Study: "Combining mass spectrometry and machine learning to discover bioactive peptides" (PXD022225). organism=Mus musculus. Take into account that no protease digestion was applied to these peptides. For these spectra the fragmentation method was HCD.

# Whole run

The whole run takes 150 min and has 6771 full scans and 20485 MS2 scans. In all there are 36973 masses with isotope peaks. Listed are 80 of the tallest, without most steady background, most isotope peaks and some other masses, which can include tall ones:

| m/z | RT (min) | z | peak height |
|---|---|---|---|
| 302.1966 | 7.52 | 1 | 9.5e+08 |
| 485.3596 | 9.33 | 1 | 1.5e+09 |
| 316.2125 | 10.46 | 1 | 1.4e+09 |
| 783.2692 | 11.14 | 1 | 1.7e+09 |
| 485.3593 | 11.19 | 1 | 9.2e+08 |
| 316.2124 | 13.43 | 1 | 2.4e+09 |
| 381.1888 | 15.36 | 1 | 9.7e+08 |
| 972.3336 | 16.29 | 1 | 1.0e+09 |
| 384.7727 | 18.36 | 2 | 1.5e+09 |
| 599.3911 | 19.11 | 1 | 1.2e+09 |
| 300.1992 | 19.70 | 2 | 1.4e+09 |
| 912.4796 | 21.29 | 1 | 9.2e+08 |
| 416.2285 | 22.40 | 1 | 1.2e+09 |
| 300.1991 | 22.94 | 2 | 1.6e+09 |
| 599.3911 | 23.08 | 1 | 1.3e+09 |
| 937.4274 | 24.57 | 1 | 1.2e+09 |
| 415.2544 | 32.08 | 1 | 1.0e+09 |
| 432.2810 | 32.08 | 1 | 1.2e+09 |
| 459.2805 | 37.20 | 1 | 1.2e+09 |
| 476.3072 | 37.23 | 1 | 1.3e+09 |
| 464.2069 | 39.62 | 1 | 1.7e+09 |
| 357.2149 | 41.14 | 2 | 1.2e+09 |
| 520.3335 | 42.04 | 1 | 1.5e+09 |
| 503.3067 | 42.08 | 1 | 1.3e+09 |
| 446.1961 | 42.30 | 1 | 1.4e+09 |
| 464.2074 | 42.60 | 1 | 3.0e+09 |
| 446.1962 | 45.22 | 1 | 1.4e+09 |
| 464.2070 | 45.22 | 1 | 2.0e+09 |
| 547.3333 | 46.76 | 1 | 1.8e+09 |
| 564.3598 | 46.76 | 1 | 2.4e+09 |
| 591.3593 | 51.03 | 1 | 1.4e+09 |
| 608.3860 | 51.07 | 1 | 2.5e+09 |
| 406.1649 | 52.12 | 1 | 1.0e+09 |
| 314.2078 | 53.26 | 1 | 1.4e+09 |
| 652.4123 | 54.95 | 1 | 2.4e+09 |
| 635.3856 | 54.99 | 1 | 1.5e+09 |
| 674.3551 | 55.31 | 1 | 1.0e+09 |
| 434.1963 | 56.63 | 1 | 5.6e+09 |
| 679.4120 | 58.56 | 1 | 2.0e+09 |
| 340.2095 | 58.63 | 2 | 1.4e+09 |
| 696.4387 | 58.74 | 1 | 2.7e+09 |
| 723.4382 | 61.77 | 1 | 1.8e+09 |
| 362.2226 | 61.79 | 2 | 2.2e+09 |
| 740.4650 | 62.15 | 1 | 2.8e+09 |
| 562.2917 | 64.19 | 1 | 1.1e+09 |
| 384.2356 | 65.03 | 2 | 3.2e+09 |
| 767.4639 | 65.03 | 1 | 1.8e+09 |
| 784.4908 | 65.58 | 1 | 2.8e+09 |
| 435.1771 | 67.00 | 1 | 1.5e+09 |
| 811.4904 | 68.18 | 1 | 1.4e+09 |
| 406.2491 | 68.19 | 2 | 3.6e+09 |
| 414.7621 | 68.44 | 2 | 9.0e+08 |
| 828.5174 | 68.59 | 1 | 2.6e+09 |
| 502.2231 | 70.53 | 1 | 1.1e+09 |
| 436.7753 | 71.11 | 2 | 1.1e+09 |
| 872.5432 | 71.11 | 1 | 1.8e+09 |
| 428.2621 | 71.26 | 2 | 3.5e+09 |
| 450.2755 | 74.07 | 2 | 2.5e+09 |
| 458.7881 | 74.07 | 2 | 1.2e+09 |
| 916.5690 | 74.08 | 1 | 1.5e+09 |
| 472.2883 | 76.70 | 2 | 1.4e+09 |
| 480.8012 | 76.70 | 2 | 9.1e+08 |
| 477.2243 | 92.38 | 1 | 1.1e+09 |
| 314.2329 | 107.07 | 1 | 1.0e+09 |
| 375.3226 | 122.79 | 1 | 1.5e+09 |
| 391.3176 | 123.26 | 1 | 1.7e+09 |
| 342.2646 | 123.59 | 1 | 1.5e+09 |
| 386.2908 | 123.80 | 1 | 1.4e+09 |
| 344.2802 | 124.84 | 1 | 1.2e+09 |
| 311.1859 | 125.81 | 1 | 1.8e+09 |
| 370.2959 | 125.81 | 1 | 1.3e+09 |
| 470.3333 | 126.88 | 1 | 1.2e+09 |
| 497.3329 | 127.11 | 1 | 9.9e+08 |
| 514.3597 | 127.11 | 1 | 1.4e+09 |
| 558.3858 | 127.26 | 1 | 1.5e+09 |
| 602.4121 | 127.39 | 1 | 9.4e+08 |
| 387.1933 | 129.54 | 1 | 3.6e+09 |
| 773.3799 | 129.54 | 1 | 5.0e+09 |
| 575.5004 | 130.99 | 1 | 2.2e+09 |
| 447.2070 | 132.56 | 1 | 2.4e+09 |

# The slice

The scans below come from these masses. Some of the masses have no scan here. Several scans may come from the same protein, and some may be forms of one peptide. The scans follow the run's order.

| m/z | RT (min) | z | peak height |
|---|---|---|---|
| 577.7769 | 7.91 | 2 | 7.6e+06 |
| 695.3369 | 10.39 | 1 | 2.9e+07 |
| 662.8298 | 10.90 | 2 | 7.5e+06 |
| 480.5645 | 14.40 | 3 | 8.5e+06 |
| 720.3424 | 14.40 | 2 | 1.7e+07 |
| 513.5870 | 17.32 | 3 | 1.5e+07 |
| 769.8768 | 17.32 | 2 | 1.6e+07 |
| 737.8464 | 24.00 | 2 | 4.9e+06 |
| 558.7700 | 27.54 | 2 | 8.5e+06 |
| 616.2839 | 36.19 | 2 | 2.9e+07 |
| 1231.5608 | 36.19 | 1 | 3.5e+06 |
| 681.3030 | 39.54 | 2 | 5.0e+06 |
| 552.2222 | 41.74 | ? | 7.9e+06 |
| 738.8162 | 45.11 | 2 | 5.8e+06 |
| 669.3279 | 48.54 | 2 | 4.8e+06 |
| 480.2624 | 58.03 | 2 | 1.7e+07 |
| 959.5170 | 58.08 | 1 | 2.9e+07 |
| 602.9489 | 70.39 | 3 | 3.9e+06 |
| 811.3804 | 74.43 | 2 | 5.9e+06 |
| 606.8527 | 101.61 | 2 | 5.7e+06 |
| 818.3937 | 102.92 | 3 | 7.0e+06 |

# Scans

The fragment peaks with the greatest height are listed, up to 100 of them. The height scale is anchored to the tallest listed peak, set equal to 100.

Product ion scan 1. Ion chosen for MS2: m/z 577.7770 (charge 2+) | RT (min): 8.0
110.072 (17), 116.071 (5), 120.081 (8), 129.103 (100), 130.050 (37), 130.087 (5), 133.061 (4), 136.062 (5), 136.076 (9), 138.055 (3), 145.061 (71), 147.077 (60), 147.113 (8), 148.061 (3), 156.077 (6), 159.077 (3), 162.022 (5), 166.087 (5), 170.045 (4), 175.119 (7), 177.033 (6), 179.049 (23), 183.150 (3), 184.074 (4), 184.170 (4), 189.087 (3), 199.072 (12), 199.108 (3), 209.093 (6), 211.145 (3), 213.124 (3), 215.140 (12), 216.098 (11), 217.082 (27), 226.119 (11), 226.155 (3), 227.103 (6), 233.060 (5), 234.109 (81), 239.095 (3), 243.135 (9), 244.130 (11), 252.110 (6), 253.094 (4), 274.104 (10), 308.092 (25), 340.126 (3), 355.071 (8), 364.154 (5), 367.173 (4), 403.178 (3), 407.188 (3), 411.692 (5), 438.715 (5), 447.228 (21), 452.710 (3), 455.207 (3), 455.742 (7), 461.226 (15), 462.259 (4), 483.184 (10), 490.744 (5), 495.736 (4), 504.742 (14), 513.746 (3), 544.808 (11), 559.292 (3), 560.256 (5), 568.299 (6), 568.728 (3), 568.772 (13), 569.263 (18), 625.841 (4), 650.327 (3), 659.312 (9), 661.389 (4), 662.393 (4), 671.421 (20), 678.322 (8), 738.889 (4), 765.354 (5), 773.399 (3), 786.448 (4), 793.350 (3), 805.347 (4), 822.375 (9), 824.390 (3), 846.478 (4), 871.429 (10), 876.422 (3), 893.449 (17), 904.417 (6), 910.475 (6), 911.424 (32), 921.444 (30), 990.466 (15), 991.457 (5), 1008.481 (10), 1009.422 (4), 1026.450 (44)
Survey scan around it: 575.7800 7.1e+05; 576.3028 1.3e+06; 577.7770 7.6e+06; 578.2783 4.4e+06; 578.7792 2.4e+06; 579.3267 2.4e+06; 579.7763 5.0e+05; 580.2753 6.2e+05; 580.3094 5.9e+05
Candidates, best first:
1. KDSGRDYVSQ | 0.99
Fragment annotation:
y1	147.077
y2	234.109
y7	824.390
y8	911.424
y9	1026.450
b2	244.130
b6	659.312
b7	822.375
b7²⁺	411.692
b8	921.444
b8²⁺	461.226
b9	1008.481
b9²⁺	504.742
y1-NH3	130.050
y2-H2O	216.098
y2-NH3	217.082
y9-NH3	1009.422
b2-H2O	226.119
b2-NH3	227.103
b7-NH3	805.347
b7-NH3²⁺	403.178
b8-NH3	904.417
b8-NH3²⁺	452.710
b9-H2O	990.466
b9-NH3	991.457
b9-H2O²⁺	495.736
a8	893.449
p-H2O²⁺	568.772
p-NH3²⁺	569.263
internal SG	145.061
Imm-Y	136.076

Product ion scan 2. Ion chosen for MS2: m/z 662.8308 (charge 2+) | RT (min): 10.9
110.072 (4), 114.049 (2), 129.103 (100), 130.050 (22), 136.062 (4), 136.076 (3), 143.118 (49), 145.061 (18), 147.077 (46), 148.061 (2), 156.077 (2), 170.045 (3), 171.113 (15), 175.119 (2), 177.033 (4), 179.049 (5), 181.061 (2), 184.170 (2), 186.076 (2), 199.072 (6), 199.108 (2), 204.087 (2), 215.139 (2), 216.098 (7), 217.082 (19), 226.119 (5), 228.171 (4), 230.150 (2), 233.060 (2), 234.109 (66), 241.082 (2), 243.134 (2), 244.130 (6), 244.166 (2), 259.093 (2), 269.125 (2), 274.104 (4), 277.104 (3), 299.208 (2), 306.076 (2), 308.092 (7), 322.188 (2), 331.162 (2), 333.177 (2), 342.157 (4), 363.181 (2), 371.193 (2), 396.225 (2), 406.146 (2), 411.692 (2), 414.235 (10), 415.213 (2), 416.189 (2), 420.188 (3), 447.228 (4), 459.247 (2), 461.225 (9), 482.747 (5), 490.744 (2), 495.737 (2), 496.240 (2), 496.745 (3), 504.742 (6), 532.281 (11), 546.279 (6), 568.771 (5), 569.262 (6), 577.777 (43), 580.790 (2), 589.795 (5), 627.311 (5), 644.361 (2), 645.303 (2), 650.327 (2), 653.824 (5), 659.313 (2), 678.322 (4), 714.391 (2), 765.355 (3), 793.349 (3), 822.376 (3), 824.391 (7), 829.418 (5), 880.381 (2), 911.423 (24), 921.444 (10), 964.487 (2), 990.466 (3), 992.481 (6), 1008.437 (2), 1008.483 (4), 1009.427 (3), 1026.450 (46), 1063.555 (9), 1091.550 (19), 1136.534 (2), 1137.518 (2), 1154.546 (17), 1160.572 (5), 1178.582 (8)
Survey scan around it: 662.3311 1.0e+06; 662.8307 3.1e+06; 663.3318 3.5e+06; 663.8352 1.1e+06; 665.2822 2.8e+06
Against scan 1, this peptide measures about 170.11 Da heavier. The peaks in common include that scan's y1, y2, y7, y8 and y9. Moved by the same mass, divided by the ion's charge: scan 1's b2 to 414.235 (b4 here), b6 to 829.418 (b8 here), b7 to 992.481 (b9 here), b7²⁺ to 496.745 (b9²⁺ here), b8 to 1091.550 (b10 here).
Candidates, best first:
1. AVKDSGRDYVSQ | 0.99
Fragment annotation:
y1	147.077
y2	234.109
y3	333.177
y4	496.240
y7	824.391
y8	911.423
y9	1026.450
y10	1154.546
y10²⁺	577.777
y11²⁺	627.311
b2	171.113
b3	299.208
b4	414.235
b7	714.391
b8	829.418
b8²⁺	415.213
b9	992.481
b9²⁺	496.745
b10	1091.550
b10²⁺	546.279
b11	1178.582
b11²⁺	589.795
y1-NH3	130.050
y2-H2O	216.098
y2-NH3	217.082
y9-H2O	1008.437
y9-NH3	1009.427
y10-H2O	1136.534
y10-NH3	1137.518
y10-H2O²⁺	568.771
y10-NH3²⁺	569.262
b4-H2O	396.225
b11-H2O	1160.572
b11-H2O²⁺	580.790
a2	143.118
a9	964.487
a10	1063.555
p-H2O²⁺	653.824
internal SG	145.061
internal VK	228.171
internal KD	244.130
internal KDS	331.162
internal DSGR	416.189
Imm-Y	136.076

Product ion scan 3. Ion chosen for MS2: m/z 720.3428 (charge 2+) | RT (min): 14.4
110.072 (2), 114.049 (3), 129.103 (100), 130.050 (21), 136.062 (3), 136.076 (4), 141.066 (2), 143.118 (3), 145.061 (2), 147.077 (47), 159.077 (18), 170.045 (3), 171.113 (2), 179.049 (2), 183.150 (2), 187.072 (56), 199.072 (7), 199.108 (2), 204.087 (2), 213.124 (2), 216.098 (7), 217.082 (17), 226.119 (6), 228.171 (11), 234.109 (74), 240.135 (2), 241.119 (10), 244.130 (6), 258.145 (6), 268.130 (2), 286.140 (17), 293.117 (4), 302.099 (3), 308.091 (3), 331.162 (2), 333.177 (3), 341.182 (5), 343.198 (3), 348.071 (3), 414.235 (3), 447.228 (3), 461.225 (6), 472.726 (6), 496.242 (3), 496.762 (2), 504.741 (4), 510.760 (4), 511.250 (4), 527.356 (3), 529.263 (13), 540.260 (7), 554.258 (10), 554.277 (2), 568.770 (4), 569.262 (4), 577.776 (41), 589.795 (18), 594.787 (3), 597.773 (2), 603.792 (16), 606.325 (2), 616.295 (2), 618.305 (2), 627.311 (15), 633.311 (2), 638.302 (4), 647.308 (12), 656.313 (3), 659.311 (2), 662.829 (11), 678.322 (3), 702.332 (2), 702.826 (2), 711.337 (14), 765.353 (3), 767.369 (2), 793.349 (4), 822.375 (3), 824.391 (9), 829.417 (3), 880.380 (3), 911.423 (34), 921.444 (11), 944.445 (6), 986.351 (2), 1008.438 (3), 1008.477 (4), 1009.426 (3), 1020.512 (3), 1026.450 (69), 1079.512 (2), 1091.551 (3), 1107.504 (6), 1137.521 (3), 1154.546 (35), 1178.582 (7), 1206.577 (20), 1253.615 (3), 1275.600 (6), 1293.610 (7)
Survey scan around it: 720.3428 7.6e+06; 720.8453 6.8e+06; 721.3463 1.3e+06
Against scan 2, this peptide measures about 115.02 Da heavier. Recurring here: that scan's y3, y4, y7, y8, y9, y10, y10²⁺ and y11²⁺. Shifted by that mass: that scan's b2 to 286.140 (b3 here), b3 to 414.235 (b4 here), b4 to 529.263 (b5 here), b7 to 829.417 (b8 here), b8 to 944.445 (b9 here).
Candidates, best first:
1. DAVKDSGRDYVSQ | 0.99
Fragment annotation:
y1	147.077
y2	234.109
y3	333.177
y4	496.242
y6	767.369
y7	824.391
y8	911.423
y9	1026.450
y10	1154.546
y10²⁺	577.776
y11	1253.615
y11²⁺	627.311
y12²⁺	662.829
b2	187.072
b3	286.140
b4	414.235
b5	529.263
b6	616.295
b8	829.417
b9	944.445
b9²⁺	472.726
b10	1107.504
b10²⁺	554.258
b11	1206.577
b11²⁺	603.792
b12	1293.610
b12²⁺	647.308
y1-NH3	130.050
y2-H2O	216.098
y2-NH3	217.082
y9-H2O	1008.438
y9-NH3	1009.426
y10-NH3	1137.521
y10-H2O²⁺	568.770
y10-NH3²⁺	569.262
y11-H2O²⁺	618.305
b3-H2O	268.130
b5-H2O	511.250
b11-H2O²⁺	594.787
b12-H2O	1275.600
b12-H2O²⁺	638.302
a2	159.077
a3	258.145
a10	1079.512
a11	1178.582
p-H2O²⁺	711.337
internal AV-CO	143.118
internal SG	145.061
internal AV	171.113
internal VK	228.171
internal KD	244.130
internal KDS	331.162
internal VKD	343.198
Imm-Y	136.076

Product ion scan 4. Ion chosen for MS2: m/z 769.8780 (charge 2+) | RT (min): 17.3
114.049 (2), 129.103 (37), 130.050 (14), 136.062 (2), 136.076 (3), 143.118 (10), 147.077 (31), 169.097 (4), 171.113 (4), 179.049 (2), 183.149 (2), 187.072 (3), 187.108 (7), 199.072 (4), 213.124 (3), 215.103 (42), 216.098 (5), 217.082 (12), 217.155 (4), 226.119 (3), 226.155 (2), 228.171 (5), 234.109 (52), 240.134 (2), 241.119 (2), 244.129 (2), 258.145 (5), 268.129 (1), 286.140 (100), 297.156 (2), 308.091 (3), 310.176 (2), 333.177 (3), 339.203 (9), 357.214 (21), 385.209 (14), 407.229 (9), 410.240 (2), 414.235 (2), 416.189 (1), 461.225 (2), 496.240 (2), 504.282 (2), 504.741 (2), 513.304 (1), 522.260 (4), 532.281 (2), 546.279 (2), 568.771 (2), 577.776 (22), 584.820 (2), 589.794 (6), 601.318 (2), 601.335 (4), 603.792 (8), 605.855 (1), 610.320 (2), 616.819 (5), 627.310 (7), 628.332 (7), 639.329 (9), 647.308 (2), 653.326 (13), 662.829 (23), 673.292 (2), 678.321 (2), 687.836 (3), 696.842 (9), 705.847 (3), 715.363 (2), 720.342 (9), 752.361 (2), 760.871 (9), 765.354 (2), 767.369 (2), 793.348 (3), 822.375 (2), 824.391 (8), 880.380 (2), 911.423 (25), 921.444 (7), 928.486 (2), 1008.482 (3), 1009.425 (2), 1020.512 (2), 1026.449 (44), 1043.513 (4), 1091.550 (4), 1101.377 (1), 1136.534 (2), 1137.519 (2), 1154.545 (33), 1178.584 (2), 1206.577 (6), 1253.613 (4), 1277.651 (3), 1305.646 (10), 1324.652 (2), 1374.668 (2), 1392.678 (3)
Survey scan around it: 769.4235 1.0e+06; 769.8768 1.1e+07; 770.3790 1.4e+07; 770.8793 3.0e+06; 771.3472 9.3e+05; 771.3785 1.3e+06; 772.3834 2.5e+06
Against scan 3, the neutral mass is about 99.07 Da heavier. Shared peaks include that scan's y7, y8, y9, y10, y10²⁺, y11, y11²⁺ and y12²⁺. Moved by the same mass: that scan's b2 to 286.140 (b3 here), b3 to 385.209 (b4 here), b4 to 513.304 (b5 here), b5 to 628.332 (b6 here), b6 to 715.363 (b7 here).
Candidates, best first:
1. VDAVKDSGRDYVSQ | 0.99
Fragment annotation:
y1	147.077
y2	234.109
y3	333.177
y4	496.240
y6	767.369
y7	824.391
y8	911.423
y9	1026.449
y10	1154.545
y10²⁺	577.776
y11	1253.613
y11²⁺	627.310
y12	1324.652
y12²⁺	662.829
y13²⁺	720.342
b2	215.103
b3	286.140
b4	385.209
b5	513.304
b6	628.332
b7	715.363
b9	928.486
b10	1043.513
b10²⁺	522.260
b11	1206.577
b11²⁺	603.792
b12	1305.646
b12²⁺	653.326
b13	1392.678
b13²⁺	696.842
y1-NH3	130.050
y2-H2O	216.098
y2-NH3	217.082
y9-NH3	1009.425
y10-H2O	1136.534
y10-NH3	1137.519
y10-H2O²⁺	568.771
b3-H2O	268.129
b6-H2O	610.320
b13-H2O	1374.668
b13-H2O²⁺	687.836
a2	187.108
a3	258.145
a4	357.214
a11	1178.584
a12	1277.651
p-H2O²⁺	760.871
internal AV-CO	143.118
internal AV	171.113
internal DA	187.072
internal VK	228.171
internal KD	244.129
internal DAVK	414.235
internal DSGR	416.189
Imm-Y	136.076

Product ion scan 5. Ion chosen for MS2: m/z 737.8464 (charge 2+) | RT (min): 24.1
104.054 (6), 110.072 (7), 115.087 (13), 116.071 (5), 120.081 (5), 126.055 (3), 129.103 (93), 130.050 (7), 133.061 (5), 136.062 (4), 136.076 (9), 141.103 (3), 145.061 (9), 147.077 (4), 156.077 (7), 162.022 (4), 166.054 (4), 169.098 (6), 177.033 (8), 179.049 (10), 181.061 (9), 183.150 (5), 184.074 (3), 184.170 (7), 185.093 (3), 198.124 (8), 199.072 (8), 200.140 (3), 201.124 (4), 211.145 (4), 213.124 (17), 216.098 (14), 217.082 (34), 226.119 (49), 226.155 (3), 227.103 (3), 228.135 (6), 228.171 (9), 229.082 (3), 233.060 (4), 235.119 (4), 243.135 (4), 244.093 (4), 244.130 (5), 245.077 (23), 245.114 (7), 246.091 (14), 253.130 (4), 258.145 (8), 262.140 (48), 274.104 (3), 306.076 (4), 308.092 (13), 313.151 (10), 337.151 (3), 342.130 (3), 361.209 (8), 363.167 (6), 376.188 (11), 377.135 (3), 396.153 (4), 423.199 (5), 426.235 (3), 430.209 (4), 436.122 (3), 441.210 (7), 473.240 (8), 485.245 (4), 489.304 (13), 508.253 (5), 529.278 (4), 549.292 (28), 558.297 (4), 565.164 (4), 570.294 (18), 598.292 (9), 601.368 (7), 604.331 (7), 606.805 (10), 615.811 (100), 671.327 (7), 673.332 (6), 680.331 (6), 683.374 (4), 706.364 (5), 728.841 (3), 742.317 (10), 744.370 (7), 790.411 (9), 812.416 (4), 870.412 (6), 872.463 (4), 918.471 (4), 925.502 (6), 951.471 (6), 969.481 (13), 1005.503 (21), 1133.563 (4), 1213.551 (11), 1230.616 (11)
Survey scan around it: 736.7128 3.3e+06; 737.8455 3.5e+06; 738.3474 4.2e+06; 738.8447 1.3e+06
Candidates, best first:
1. DEPQSQWDKVKD | 0.99
Fragment annotation:
y2	262.140
y3	361.209
y4	489.304
y5	604.331
y6	790.411
y7	918.471
y8	1005.503
y9	1133.563
y10	1230.616
y10²⁺	615.811
y11²⁺	680.331
b2	245.077
b3	342.130
b10	1213.551
b11²⁺	671.327
y2-H2O	244.130
y2-NH3	245.114
y10-H2O²⁺	606.805
a2	217.082
p-H2O²⁺	728.841
internal PQS	313.151
internal WDK	430.209
internal PQSQ	441.210
internal WDKV	529.278
internal PQSQWD	742.317

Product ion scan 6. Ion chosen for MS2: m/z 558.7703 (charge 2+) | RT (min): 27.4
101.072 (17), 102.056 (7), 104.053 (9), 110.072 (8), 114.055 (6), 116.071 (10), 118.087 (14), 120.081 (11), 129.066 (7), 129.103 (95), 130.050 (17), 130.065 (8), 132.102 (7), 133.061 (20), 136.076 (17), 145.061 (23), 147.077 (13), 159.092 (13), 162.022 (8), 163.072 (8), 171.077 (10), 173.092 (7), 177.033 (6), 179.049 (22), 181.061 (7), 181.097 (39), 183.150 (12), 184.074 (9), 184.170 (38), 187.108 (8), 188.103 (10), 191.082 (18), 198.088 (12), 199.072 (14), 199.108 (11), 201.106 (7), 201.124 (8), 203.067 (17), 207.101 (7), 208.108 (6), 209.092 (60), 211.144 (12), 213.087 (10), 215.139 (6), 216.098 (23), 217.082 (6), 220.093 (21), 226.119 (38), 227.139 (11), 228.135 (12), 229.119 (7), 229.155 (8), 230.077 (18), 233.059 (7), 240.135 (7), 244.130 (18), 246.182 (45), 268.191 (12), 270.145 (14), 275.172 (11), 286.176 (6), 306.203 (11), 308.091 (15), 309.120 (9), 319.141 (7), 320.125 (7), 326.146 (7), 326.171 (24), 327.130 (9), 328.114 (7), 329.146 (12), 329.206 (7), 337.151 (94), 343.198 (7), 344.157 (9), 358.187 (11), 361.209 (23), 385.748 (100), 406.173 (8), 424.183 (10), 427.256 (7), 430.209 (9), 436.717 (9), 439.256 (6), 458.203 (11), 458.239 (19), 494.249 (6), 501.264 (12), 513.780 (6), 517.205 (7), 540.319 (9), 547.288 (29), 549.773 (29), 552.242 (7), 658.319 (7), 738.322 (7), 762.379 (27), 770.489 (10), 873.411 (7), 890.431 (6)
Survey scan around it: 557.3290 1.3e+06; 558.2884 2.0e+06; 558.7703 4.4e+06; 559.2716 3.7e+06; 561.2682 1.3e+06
Candidates, best first:
1. EPQSQWDKV | 0.99
Fragment annotation:
y1	118.087
y2	246.182
y3	361.209
y4	547.288
y6	762.379
y7	890.431
y8²⁺	494.249
y2-NH3	229.155
y3-H2O	343.198
y5-NH3	658.319
y7-NH3	873.411
y7-H2O²⁺	436.717
b2-H2O	209.092
b3-H2O	337.151
b4-H2O	424.183
b5-H2O	552.242
b6-H2O	738.322
a1	102.056
a2	199.108
internal QSQ-H2O	326.146
internal QSQ	344.157
internal WDK	430.209
internal SQWD	517.205
Imm-Q	101.072
Imm-W	159.092

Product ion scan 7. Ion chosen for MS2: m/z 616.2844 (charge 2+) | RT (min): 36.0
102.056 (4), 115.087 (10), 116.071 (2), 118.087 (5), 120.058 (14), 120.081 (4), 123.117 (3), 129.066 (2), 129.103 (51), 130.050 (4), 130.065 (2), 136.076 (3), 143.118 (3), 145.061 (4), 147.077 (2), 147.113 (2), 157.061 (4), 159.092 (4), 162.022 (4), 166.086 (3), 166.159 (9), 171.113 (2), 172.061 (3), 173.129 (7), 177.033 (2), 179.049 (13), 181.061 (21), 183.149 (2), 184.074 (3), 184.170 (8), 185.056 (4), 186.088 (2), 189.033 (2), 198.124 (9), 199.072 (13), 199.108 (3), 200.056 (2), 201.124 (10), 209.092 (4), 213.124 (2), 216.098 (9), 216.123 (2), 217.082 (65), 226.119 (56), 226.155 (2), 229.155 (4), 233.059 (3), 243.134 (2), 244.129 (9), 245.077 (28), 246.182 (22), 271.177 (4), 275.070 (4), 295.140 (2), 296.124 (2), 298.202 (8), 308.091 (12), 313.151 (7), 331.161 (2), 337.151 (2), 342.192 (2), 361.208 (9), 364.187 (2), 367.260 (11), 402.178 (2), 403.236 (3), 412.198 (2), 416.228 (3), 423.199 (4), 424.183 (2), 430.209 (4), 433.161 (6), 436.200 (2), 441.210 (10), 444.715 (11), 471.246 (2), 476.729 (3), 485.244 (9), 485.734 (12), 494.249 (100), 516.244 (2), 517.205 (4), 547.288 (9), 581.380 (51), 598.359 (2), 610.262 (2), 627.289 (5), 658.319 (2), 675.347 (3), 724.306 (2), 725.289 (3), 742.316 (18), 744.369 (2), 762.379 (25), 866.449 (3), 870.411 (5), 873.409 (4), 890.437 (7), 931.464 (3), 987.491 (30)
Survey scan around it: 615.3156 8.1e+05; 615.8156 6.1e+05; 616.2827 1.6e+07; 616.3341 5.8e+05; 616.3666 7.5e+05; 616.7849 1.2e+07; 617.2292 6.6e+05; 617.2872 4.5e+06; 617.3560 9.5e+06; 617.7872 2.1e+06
Relative to scan 6, this peptide measures about 115.03 Da heavier. Recurring here: scan 6's y1, y2, y3, y4, y6, y7 and y8²⁺.
Candidates, best first:
1. DEPQSQWDKV | 0.99
Fragment annotation:
y1	118.087
y2	246.182
y3	361.208
y4	547.288
y5	675.347
y6	762.379
y7	890.437
y8	987.491
y8²⁺	494.249
b2	245.077
y2-NH3	229.155
y5-NH3	658.319
y6-H2O	744.369
y7-NH3	873.409
y8-H2O²⁺	485.244
y8-NH3²⁺	485.734
a2	217.082
internal PQS-H2O	295.140
internal PQS	313.151
internal SQW	402.178
internal WDK	430.209
internal PQSQ	441.210
internal SQWD	517.205
internal PQSQW	627.289
internal PQSQWD	742.316
Imm-E	102.056
Imm-W	159.092

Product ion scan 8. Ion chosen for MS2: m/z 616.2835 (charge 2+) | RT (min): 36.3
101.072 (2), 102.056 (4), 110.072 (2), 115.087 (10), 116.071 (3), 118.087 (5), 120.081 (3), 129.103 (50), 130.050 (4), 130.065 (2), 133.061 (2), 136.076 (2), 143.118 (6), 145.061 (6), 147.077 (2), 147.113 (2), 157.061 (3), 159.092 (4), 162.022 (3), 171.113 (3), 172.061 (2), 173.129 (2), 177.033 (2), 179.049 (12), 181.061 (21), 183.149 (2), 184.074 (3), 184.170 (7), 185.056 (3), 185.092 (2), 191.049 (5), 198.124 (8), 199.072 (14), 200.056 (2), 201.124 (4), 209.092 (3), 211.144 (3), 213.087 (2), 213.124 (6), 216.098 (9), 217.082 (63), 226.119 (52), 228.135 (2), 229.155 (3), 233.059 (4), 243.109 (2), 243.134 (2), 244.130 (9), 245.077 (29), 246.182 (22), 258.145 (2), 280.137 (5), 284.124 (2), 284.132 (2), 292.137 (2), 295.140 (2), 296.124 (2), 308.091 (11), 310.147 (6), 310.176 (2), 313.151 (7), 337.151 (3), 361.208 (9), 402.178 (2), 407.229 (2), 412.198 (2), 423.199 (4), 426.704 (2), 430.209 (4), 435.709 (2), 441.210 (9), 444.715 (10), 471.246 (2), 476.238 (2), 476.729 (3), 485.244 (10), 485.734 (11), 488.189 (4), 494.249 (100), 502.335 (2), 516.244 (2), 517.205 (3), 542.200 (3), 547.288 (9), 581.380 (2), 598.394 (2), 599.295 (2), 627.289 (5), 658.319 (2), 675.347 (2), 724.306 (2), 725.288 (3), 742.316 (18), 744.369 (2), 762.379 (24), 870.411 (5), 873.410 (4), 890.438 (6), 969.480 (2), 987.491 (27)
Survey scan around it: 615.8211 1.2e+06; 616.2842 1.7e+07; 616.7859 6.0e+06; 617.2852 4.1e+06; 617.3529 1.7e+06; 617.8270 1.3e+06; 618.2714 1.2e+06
Same precursor as scan 7 and at about the same time. Recurring here: that scan's y2, y3, y4, y5, y6, y7, y8 and y8²⁺.
Candidates, best first:
1. DEPQSQWDKV | 0.99
Fragment annotation:
y1	118.087
y2	246.182
y3	361.208
y4	547.288
y5	675.347
y6	762.379
y7	890.438
y8	987.491
y8²⁺	494.249
b2	245.077
y2-NH3	229.155
y5-NH3	658.319
y6-H2O	744.369
y7-NH3	873.410
y8-H2O	969.480
y8-H2O²⁺	485.244
y8-NH3²⁺	485.734
a2	217.082
internal PQ-CO	198.124
internal QS	216.098
internal PQ	226.119
internal DK	244.130
internal PQS-H2O	295.140
internal PQS	313.151
internal SQW	402.178
internal WDK	430.209
internal PQSQ	441.210
internal SQWD	517.205
internal PQSQW	627.289
internal PQSQWD	742.316
Imm-Q	101.072
Imm-E	102.056
Imm-W	159.092

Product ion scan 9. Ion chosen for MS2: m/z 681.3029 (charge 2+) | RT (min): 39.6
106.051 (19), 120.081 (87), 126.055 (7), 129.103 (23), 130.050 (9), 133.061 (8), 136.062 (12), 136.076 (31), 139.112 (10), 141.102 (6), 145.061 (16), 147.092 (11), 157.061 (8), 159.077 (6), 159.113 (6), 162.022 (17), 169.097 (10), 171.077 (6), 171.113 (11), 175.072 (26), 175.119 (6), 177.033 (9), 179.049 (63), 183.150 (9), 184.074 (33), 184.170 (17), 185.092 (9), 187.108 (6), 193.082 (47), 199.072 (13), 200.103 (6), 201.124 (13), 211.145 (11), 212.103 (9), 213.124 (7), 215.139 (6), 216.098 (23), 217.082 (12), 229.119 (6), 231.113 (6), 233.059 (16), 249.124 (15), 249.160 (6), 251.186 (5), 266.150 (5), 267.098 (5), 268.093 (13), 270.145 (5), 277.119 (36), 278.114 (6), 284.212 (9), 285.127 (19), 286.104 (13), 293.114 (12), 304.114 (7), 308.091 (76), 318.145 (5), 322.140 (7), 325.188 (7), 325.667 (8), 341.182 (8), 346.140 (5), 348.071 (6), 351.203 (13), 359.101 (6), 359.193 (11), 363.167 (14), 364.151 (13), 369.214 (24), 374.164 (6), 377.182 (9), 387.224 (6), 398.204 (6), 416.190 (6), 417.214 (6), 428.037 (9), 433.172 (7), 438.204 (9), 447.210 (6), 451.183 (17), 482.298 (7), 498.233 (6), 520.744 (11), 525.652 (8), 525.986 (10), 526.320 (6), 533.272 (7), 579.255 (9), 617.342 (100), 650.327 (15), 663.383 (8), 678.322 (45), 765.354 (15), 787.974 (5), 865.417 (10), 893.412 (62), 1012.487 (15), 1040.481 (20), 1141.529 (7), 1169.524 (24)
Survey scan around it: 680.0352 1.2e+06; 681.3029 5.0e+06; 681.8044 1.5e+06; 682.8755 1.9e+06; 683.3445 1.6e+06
Candidates, best first:
1. SGRDYVSQFESS | 0.99
Fragment annotation:
y1	106.051
y2	193.082
b2	145.061
b4	416.190
b5	579.255
b6	678.322
b7	765.354
b8	893.412
b8²⁺	447.210
b9	1040.481
b9²⁺	520.744
b10	1169.524
y2-H2O	175.072
y3-H2O	304.114
y4-H2O	451.183
b8-H2O²⁺	438.204
a6	650.327
a8	865.417
a9	1012.487
a10	1141.529
internal FES-H2O	346.140
internal SQF	363.167
internal FES	364.151
Imm-F	120.081
Imm-Y	136.076

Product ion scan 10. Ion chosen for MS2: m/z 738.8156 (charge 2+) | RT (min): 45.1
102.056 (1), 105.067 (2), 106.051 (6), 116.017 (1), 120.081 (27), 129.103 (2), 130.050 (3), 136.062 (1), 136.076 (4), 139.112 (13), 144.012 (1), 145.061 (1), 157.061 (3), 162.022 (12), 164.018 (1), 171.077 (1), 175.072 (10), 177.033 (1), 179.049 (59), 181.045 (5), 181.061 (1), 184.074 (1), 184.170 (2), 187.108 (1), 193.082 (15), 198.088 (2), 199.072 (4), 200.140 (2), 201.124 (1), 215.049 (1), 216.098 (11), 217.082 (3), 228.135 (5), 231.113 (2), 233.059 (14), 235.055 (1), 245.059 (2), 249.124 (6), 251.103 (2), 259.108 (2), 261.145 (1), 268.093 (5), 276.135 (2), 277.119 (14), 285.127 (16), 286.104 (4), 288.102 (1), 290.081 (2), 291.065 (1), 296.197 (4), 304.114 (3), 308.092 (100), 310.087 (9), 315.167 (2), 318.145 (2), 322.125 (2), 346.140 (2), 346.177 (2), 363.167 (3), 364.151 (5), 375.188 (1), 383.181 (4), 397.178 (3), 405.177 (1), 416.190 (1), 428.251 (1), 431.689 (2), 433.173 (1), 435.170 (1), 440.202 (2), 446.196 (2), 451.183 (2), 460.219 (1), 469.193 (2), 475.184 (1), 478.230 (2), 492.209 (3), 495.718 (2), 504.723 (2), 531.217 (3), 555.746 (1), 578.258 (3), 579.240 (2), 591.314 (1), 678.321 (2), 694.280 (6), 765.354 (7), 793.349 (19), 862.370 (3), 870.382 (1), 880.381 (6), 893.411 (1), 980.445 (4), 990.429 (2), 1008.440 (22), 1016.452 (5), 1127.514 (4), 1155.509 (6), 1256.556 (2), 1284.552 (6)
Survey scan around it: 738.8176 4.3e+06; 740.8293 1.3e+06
Against scan 9, this peptide measures about 115.03 Da heavier. Recurring here: scan 9's y1 and y2. Moved by the same mass: that scan's b4 to 531.217 (b5 here), b5 to 694.280 (b6 here), b6 to 793.349 (b7 here), b7 to 880.381 (b8 here), b8 to 1008.440 (b9 here).
Candidates, best first:
1. DSGRDYVSQFESS | 0.99
Fragment annotation:
y1	106.051
y2	193.082
y3	322.125
y4	469.193
b4	416.190
b5	531.217
b6	694.280
b7	793.349
b7²⁺	397.178
b8	880.381
b9	1008.440
b9²⁺	504.723
b10	1155.509
b10²⁺	578.258
b11	1284.552
y3-H2O	304.114
y4-H2O	451.183
y5-H2O	579.240
y11-H2O	1256.556
b8-H2O	862.370
b8-H2O²⁺	431.689
b9-H2O	990.429
b9-H2O²⁺	495.718
a2	175.072
a7	765.354
a9	980.445
a10	1127.514
internal VSQ	315.167
internal FES-H2O	346.140
internal SQF	363.167
internal FES	364.151
internal QFE	405.177
internal YVSQ	478.230
internal SQFE	492.209
Imm-E	102.056
Imm-F	120.081
Imm-Y	136.076

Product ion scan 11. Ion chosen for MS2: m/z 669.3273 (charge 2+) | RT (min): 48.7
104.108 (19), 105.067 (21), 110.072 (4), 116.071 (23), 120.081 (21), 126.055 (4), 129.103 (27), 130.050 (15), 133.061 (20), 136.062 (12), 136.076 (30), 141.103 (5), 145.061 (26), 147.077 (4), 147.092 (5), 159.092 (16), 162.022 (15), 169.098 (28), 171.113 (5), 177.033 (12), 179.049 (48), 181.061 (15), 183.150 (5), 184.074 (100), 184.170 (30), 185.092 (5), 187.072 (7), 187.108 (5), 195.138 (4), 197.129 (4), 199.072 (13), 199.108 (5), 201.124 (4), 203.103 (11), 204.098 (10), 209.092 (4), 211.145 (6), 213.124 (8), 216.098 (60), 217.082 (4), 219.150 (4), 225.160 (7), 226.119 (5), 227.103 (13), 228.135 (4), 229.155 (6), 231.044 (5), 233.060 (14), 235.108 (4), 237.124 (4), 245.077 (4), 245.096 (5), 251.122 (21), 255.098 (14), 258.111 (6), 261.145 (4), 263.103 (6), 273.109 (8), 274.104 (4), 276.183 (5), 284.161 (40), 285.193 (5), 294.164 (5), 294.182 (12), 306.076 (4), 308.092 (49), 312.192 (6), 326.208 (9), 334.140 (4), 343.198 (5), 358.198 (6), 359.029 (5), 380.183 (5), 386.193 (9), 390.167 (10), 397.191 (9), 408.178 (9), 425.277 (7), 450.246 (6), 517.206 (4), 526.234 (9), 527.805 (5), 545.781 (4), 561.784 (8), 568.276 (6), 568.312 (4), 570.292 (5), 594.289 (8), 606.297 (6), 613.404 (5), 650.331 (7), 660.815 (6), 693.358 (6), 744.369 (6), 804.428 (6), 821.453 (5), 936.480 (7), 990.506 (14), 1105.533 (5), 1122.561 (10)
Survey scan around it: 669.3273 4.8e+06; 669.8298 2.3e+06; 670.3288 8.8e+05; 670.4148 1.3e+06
Candidates, best first:
1. SQWDKVKDFAN | 0.99
Fragment annotation:
y1	133.061
y2	204.098
y5	594.289
y6	693.358
y7	821.453
y8	936.480
y9	1122.561
y9²⁺	561.784
b2	216.098
b4	517.206
b6	744.369
y2-NH3	187.072
y3-NH3	334.140
y7-NH3	804.428
y9-NH3	1105.533
b2-NH3	199.072
p-NH3²⁺	660.815
Imm-F	120.081
Imm-W	159.092

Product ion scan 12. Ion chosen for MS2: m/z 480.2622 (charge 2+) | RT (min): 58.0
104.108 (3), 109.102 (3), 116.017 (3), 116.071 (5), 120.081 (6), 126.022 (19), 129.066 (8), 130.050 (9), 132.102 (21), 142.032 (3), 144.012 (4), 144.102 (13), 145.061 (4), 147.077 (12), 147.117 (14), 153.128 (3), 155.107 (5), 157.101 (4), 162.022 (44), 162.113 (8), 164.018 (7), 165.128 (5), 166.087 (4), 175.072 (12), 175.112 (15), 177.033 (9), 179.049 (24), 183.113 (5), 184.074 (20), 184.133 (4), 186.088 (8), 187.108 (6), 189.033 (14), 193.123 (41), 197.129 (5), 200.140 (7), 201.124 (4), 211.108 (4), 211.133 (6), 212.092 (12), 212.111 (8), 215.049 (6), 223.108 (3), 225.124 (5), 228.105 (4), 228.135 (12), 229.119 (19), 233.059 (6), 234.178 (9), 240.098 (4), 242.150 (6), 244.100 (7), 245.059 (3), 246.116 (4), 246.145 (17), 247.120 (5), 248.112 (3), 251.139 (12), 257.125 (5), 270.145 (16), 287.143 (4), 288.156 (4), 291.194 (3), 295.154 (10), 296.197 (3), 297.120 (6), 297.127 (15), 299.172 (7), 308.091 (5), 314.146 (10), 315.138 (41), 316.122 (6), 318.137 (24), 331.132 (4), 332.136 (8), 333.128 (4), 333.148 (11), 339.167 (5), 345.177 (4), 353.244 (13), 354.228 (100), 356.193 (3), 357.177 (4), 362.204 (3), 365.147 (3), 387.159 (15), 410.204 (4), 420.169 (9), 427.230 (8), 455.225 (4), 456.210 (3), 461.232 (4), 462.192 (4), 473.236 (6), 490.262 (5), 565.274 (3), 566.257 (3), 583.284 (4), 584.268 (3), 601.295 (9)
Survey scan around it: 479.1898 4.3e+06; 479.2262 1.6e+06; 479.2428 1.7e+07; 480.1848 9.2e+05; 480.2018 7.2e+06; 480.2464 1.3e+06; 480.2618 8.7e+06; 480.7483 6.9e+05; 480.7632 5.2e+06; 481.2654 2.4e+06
Candidates, best first:
1. SSLGQQLNL | 0.90
Fragment annotation:
y1	132.102
y2	246.145
b2	175.072
b3	288.156
b4	345.177
b5	473.236
b6	601.295
y2-H2O	228.135
y2-NH3	229.119
b3-H2O	270.145
b5-H2O	455.225
b5-NH3	456.210
b6-H2O	583.284
b6-NH3	584.268
a2	147.077

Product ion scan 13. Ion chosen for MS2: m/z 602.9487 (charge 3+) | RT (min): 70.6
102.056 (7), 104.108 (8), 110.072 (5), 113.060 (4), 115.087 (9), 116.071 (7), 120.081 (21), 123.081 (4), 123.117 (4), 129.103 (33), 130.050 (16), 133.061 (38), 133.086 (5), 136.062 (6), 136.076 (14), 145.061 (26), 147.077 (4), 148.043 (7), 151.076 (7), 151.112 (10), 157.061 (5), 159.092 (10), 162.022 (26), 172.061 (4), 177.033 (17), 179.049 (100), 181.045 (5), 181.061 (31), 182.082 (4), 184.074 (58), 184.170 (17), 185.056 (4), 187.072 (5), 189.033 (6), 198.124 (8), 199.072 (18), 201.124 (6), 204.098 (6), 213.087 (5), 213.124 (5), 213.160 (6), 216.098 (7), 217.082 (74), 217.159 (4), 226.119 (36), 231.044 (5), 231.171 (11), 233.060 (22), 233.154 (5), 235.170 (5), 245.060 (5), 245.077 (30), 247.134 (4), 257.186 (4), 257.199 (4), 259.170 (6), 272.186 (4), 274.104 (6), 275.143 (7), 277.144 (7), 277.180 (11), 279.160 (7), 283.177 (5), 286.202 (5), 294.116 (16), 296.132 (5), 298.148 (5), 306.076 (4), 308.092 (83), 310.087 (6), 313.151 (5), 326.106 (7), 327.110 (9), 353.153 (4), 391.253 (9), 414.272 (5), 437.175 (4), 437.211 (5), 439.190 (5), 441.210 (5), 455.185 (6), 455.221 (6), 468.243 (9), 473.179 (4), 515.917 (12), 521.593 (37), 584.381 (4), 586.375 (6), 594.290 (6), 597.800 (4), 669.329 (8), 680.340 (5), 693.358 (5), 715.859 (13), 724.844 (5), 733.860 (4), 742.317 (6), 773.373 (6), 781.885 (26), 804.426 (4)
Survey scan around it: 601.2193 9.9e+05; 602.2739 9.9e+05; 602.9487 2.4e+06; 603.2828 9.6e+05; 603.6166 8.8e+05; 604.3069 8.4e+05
Relative to scan 5, the neutral mass is about 332.15 Da heavier. The peaks in common include scan 5's b2. Moved by the same mass, divided by the ion's charge: that scan's y2 to 594.290 (y5 here), y3 to 693.358 (y6 here), y10²⁺ to 781.885 (y13²⁺ here).
Candidates, best first:
1. DEPQSQWDKVKDFAN | 0.90
Fragment annotation:
y1	133.061
y2	204.098
y5	594.290
y6	693.358
y11²⁺	669.329
y13²⁺	781.885
y13³⁺	521.593
b2	245.077
y2-NH3	187.072
y7-NH3	804.426
y12-NH3²⁺	724.844
y13-NH3²⁺	773.373
a2	217.082
internal PQS	313.151
internal PQSQ	441.210
internal PQSQWD	742.317
Imm-E	102.056
Imm-F	120.081
Imm-W	159.092

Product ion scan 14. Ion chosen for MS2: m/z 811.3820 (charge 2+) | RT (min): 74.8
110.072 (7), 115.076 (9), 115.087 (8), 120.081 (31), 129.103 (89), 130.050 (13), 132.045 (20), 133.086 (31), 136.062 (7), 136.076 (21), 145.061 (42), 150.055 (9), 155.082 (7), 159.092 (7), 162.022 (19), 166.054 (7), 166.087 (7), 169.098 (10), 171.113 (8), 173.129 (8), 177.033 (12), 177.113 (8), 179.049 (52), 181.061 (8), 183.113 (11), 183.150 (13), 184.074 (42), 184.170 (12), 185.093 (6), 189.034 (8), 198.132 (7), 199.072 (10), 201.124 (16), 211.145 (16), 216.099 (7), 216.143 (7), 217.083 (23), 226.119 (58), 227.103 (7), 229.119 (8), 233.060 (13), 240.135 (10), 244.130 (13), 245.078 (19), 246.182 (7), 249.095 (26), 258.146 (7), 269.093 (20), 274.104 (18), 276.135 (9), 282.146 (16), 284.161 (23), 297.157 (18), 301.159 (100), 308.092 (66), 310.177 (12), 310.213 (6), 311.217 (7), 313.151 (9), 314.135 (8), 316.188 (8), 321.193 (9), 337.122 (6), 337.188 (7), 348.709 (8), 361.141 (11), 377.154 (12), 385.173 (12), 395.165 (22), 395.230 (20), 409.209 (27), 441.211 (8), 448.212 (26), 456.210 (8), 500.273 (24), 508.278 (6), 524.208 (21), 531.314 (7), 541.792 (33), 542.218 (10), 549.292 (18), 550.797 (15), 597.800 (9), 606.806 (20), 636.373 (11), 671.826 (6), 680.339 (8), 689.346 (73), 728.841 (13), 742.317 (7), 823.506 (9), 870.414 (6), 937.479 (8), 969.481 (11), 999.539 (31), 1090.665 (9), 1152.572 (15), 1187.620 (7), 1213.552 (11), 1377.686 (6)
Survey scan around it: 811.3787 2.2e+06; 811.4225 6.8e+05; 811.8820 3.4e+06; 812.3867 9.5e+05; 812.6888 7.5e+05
Against scan 5, the neutral mass is about 147.07 Da heavier. The peaks in common include that scan's b2 and b10. Moved by the same mass: scan 5's y2 to 409.209 (y3 here), y3 to 508.278 (y4 here), y4 to 636.373 (y5 here), y6 to 937.479 (y7 here), y8 to 1152.572 (y9 here).
Candidates, best first:
1. DEPQSQWDKVKDF | 0.99
Fragment annotation:
y1	166.087
y3	409.209
y4	508.278
y5	636.373
y7	937.479
y9	1152.572
y11	1377.686
y11²⁺	689.346
b2	245.078
b10	1213.552
b12²⁺	728.841
y11-H2O²⁺	680.339
a2	217.083
a3	314.135
Imm-F	120.081
Imm-W	159.092

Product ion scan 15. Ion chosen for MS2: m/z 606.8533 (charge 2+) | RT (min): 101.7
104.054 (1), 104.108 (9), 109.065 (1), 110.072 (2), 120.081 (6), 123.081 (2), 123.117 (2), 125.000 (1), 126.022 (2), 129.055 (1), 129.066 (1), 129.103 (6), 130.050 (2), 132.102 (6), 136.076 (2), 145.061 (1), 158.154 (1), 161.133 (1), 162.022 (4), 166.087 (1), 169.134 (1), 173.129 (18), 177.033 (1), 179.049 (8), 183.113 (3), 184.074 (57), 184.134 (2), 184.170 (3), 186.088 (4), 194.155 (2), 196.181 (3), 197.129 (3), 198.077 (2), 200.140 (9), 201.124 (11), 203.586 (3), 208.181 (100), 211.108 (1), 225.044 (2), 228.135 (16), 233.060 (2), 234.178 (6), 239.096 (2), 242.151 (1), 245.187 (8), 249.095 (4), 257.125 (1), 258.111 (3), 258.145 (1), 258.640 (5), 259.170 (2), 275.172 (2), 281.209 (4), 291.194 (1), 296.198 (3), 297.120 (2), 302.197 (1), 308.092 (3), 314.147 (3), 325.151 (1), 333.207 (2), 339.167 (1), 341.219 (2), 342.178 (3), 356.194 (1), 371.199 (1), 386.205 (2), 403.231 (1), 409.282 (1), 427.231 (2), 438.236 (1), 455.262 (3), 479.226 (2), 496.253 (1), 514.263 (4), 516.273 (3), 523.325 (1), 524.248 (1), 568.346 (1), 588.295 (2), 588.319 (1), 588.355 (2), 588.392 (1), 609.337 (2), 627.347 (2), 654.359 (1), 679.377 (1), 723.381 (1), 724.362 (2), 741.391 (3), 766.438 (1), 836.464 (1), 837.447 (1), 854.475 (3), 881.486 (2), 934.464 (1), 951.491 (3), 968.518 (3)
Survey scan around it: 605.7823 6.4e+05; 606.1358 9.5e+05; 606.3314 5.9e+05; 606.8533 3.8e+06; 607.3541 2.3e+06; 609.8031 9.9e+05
Candidates, best first:
1. SLGQQLNLNLL | 0.99
Fragment annotation:
y1	132.102
y2	245.187
b2	201.124
b3	258.145
b4	386.205
b5	514.263
b6	627.347
b7	741.391
b8	854.475
b9	968.518
y3-H2O	341.219
b2-H2O	183.113
b5-H2O	496.253
b6-H2O	609.337
b7-H2O	723.381
b7-NH3	724.362
b8-H2O	836.464
b8-NH3	837.447
b9-NH3	951.491
a2	173.129

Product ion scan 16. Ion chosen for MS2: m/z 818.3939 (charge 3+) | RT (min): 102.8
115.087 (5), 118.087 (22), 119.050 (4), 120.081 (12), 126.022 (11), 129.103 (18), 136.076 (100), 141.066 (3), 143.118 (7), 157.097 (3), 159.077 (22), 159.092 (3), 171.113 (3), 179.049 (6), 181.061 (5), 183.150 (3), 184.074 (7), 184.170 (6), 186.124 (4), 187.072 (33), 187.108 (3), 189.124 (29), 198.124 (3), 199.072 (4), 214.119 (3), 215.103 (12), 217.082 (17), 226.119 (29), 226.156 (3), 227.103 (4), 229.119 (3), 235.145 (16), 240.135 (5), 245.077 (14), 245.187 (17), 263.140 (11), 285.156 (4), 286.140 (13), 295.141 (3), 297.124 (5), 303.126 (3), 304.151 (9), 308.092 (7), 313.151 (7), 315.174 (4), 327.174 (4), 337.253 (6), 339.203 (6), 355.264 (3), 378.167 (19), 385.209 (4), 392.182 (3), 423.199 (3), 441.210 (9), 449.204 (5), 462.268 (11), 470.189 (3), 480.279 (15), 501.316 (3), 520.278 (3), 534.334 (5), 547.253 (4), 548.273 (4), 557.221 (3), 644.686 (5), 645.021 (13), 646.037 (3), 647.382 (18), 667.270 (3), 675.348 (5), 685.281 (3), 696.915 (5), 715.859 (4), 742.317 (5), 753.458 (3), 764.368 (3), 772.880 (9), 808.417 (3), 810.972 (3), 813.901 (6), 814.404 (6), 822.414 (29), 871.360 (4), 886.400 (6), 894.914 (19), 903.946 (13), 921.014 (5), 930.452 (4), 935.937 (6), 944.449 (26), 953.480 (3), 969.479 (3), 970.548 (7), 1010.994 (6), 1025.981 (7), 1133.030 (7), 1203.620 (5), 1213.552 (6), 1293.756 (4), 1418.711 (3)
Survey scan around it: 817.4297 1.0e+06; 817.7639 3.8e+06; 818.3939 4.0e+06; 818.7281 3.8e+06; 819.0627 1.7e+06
Candidates, best first:
1. DEPQSQWDKVKDFANVYVDAV | 0.99
Fragment annotation:
y1	118.087
y2	189.124
y3	304.151
b2	245.077
b4	470.189
b5	557.221
b6	685.281
b7	871.360
b10	1213.552
b15²⁺	894.914
b16²⁺	944.449
b17²⁺	1025.981
b19²⁺	1133.030
y2-H2O	171.113
y3-H2O	286.140
y4-H2O	385.209
y5-H2O	548.273
b6-H2O	667.270
b15-NH3²⁺	886.400
b16-NH3²⁺	935.937
a2	217.082
internal ANV	285.156
internal PQS-H2O	295.141
internal PQS	313.151
internal YVD	378.167
internal PQSQ	441.210
internal YVDA	449.204
internal PQSQWD	742.317
Imm-F	120.081
Imm-Y	136.076
Imm-W	159.092

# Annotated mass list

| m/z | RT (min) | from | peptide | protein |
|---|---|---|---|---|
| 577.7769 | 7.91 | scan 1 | KDSGRDYVSQ | Apoa1 |
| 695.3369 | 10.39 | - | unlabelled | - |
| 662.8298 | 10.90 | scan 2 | AVKDSGRDYVSQ | Apoa1 |
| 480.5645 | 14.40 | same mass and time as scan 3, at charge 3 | DAVKDSGRDYVSQ | Apoa1 |
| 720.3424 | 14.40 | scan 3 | DAVKDSGRDYVSQ | Apoa1 |
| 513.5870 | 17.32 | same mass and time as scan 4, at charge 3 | VDAVKDSGRDYVSQ | Apoa1 |
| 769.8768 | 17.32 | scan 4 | VDAVKDSGRDYVSQ | Apoa1 |
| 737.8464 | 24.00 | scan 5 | DEPQSQWDKVKD | Apoa1 |
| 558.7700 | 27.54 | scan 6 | EPQSQWDKV | Apoa1 |
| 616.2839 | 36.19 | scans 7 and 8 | DEPQSQWDKV | Apoa1 |
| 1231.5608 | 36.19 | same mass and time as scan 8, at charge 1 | DEPQSQWDKV | Apoa1 |
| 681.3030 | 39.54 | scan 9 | SGRDYVSQFESS | Apoa1 |
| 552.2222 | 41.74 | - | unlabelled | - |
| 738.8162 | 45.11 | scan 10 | DSGRDYVSQFESS | Apoa1 |
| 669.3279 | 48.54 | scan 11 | SQWDKVKDFAN | Apoa1 |
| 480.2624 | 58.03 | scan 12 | SSLGQQLNL | Apoa1 |
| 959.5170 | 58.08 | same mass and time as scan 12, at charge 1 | SSLGQQLNL | Apoa1 |
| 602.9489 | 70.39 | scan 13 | DEPQSQWDKVKDFAN | Apoa1 |
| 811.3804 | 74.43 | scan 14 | DEPQSQWDKVKDF | Apoa1 |
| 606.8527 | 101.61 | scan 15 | SLGQQLNLNLL | Apoa1 |
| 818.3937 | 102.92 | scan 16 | DEPQSQWDKVKDFANVYVDAV | Apoa1 |

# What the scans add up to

- Scans 1, 2, 3, 4, 5, 6, 7, 8, 9, 10, 11, 12, 13, 14, 15 and 16: 15 peptides of Apolipoprotein A-I (Apoa1, Q00623). These scans cover residues 25-70 of its 264 residues.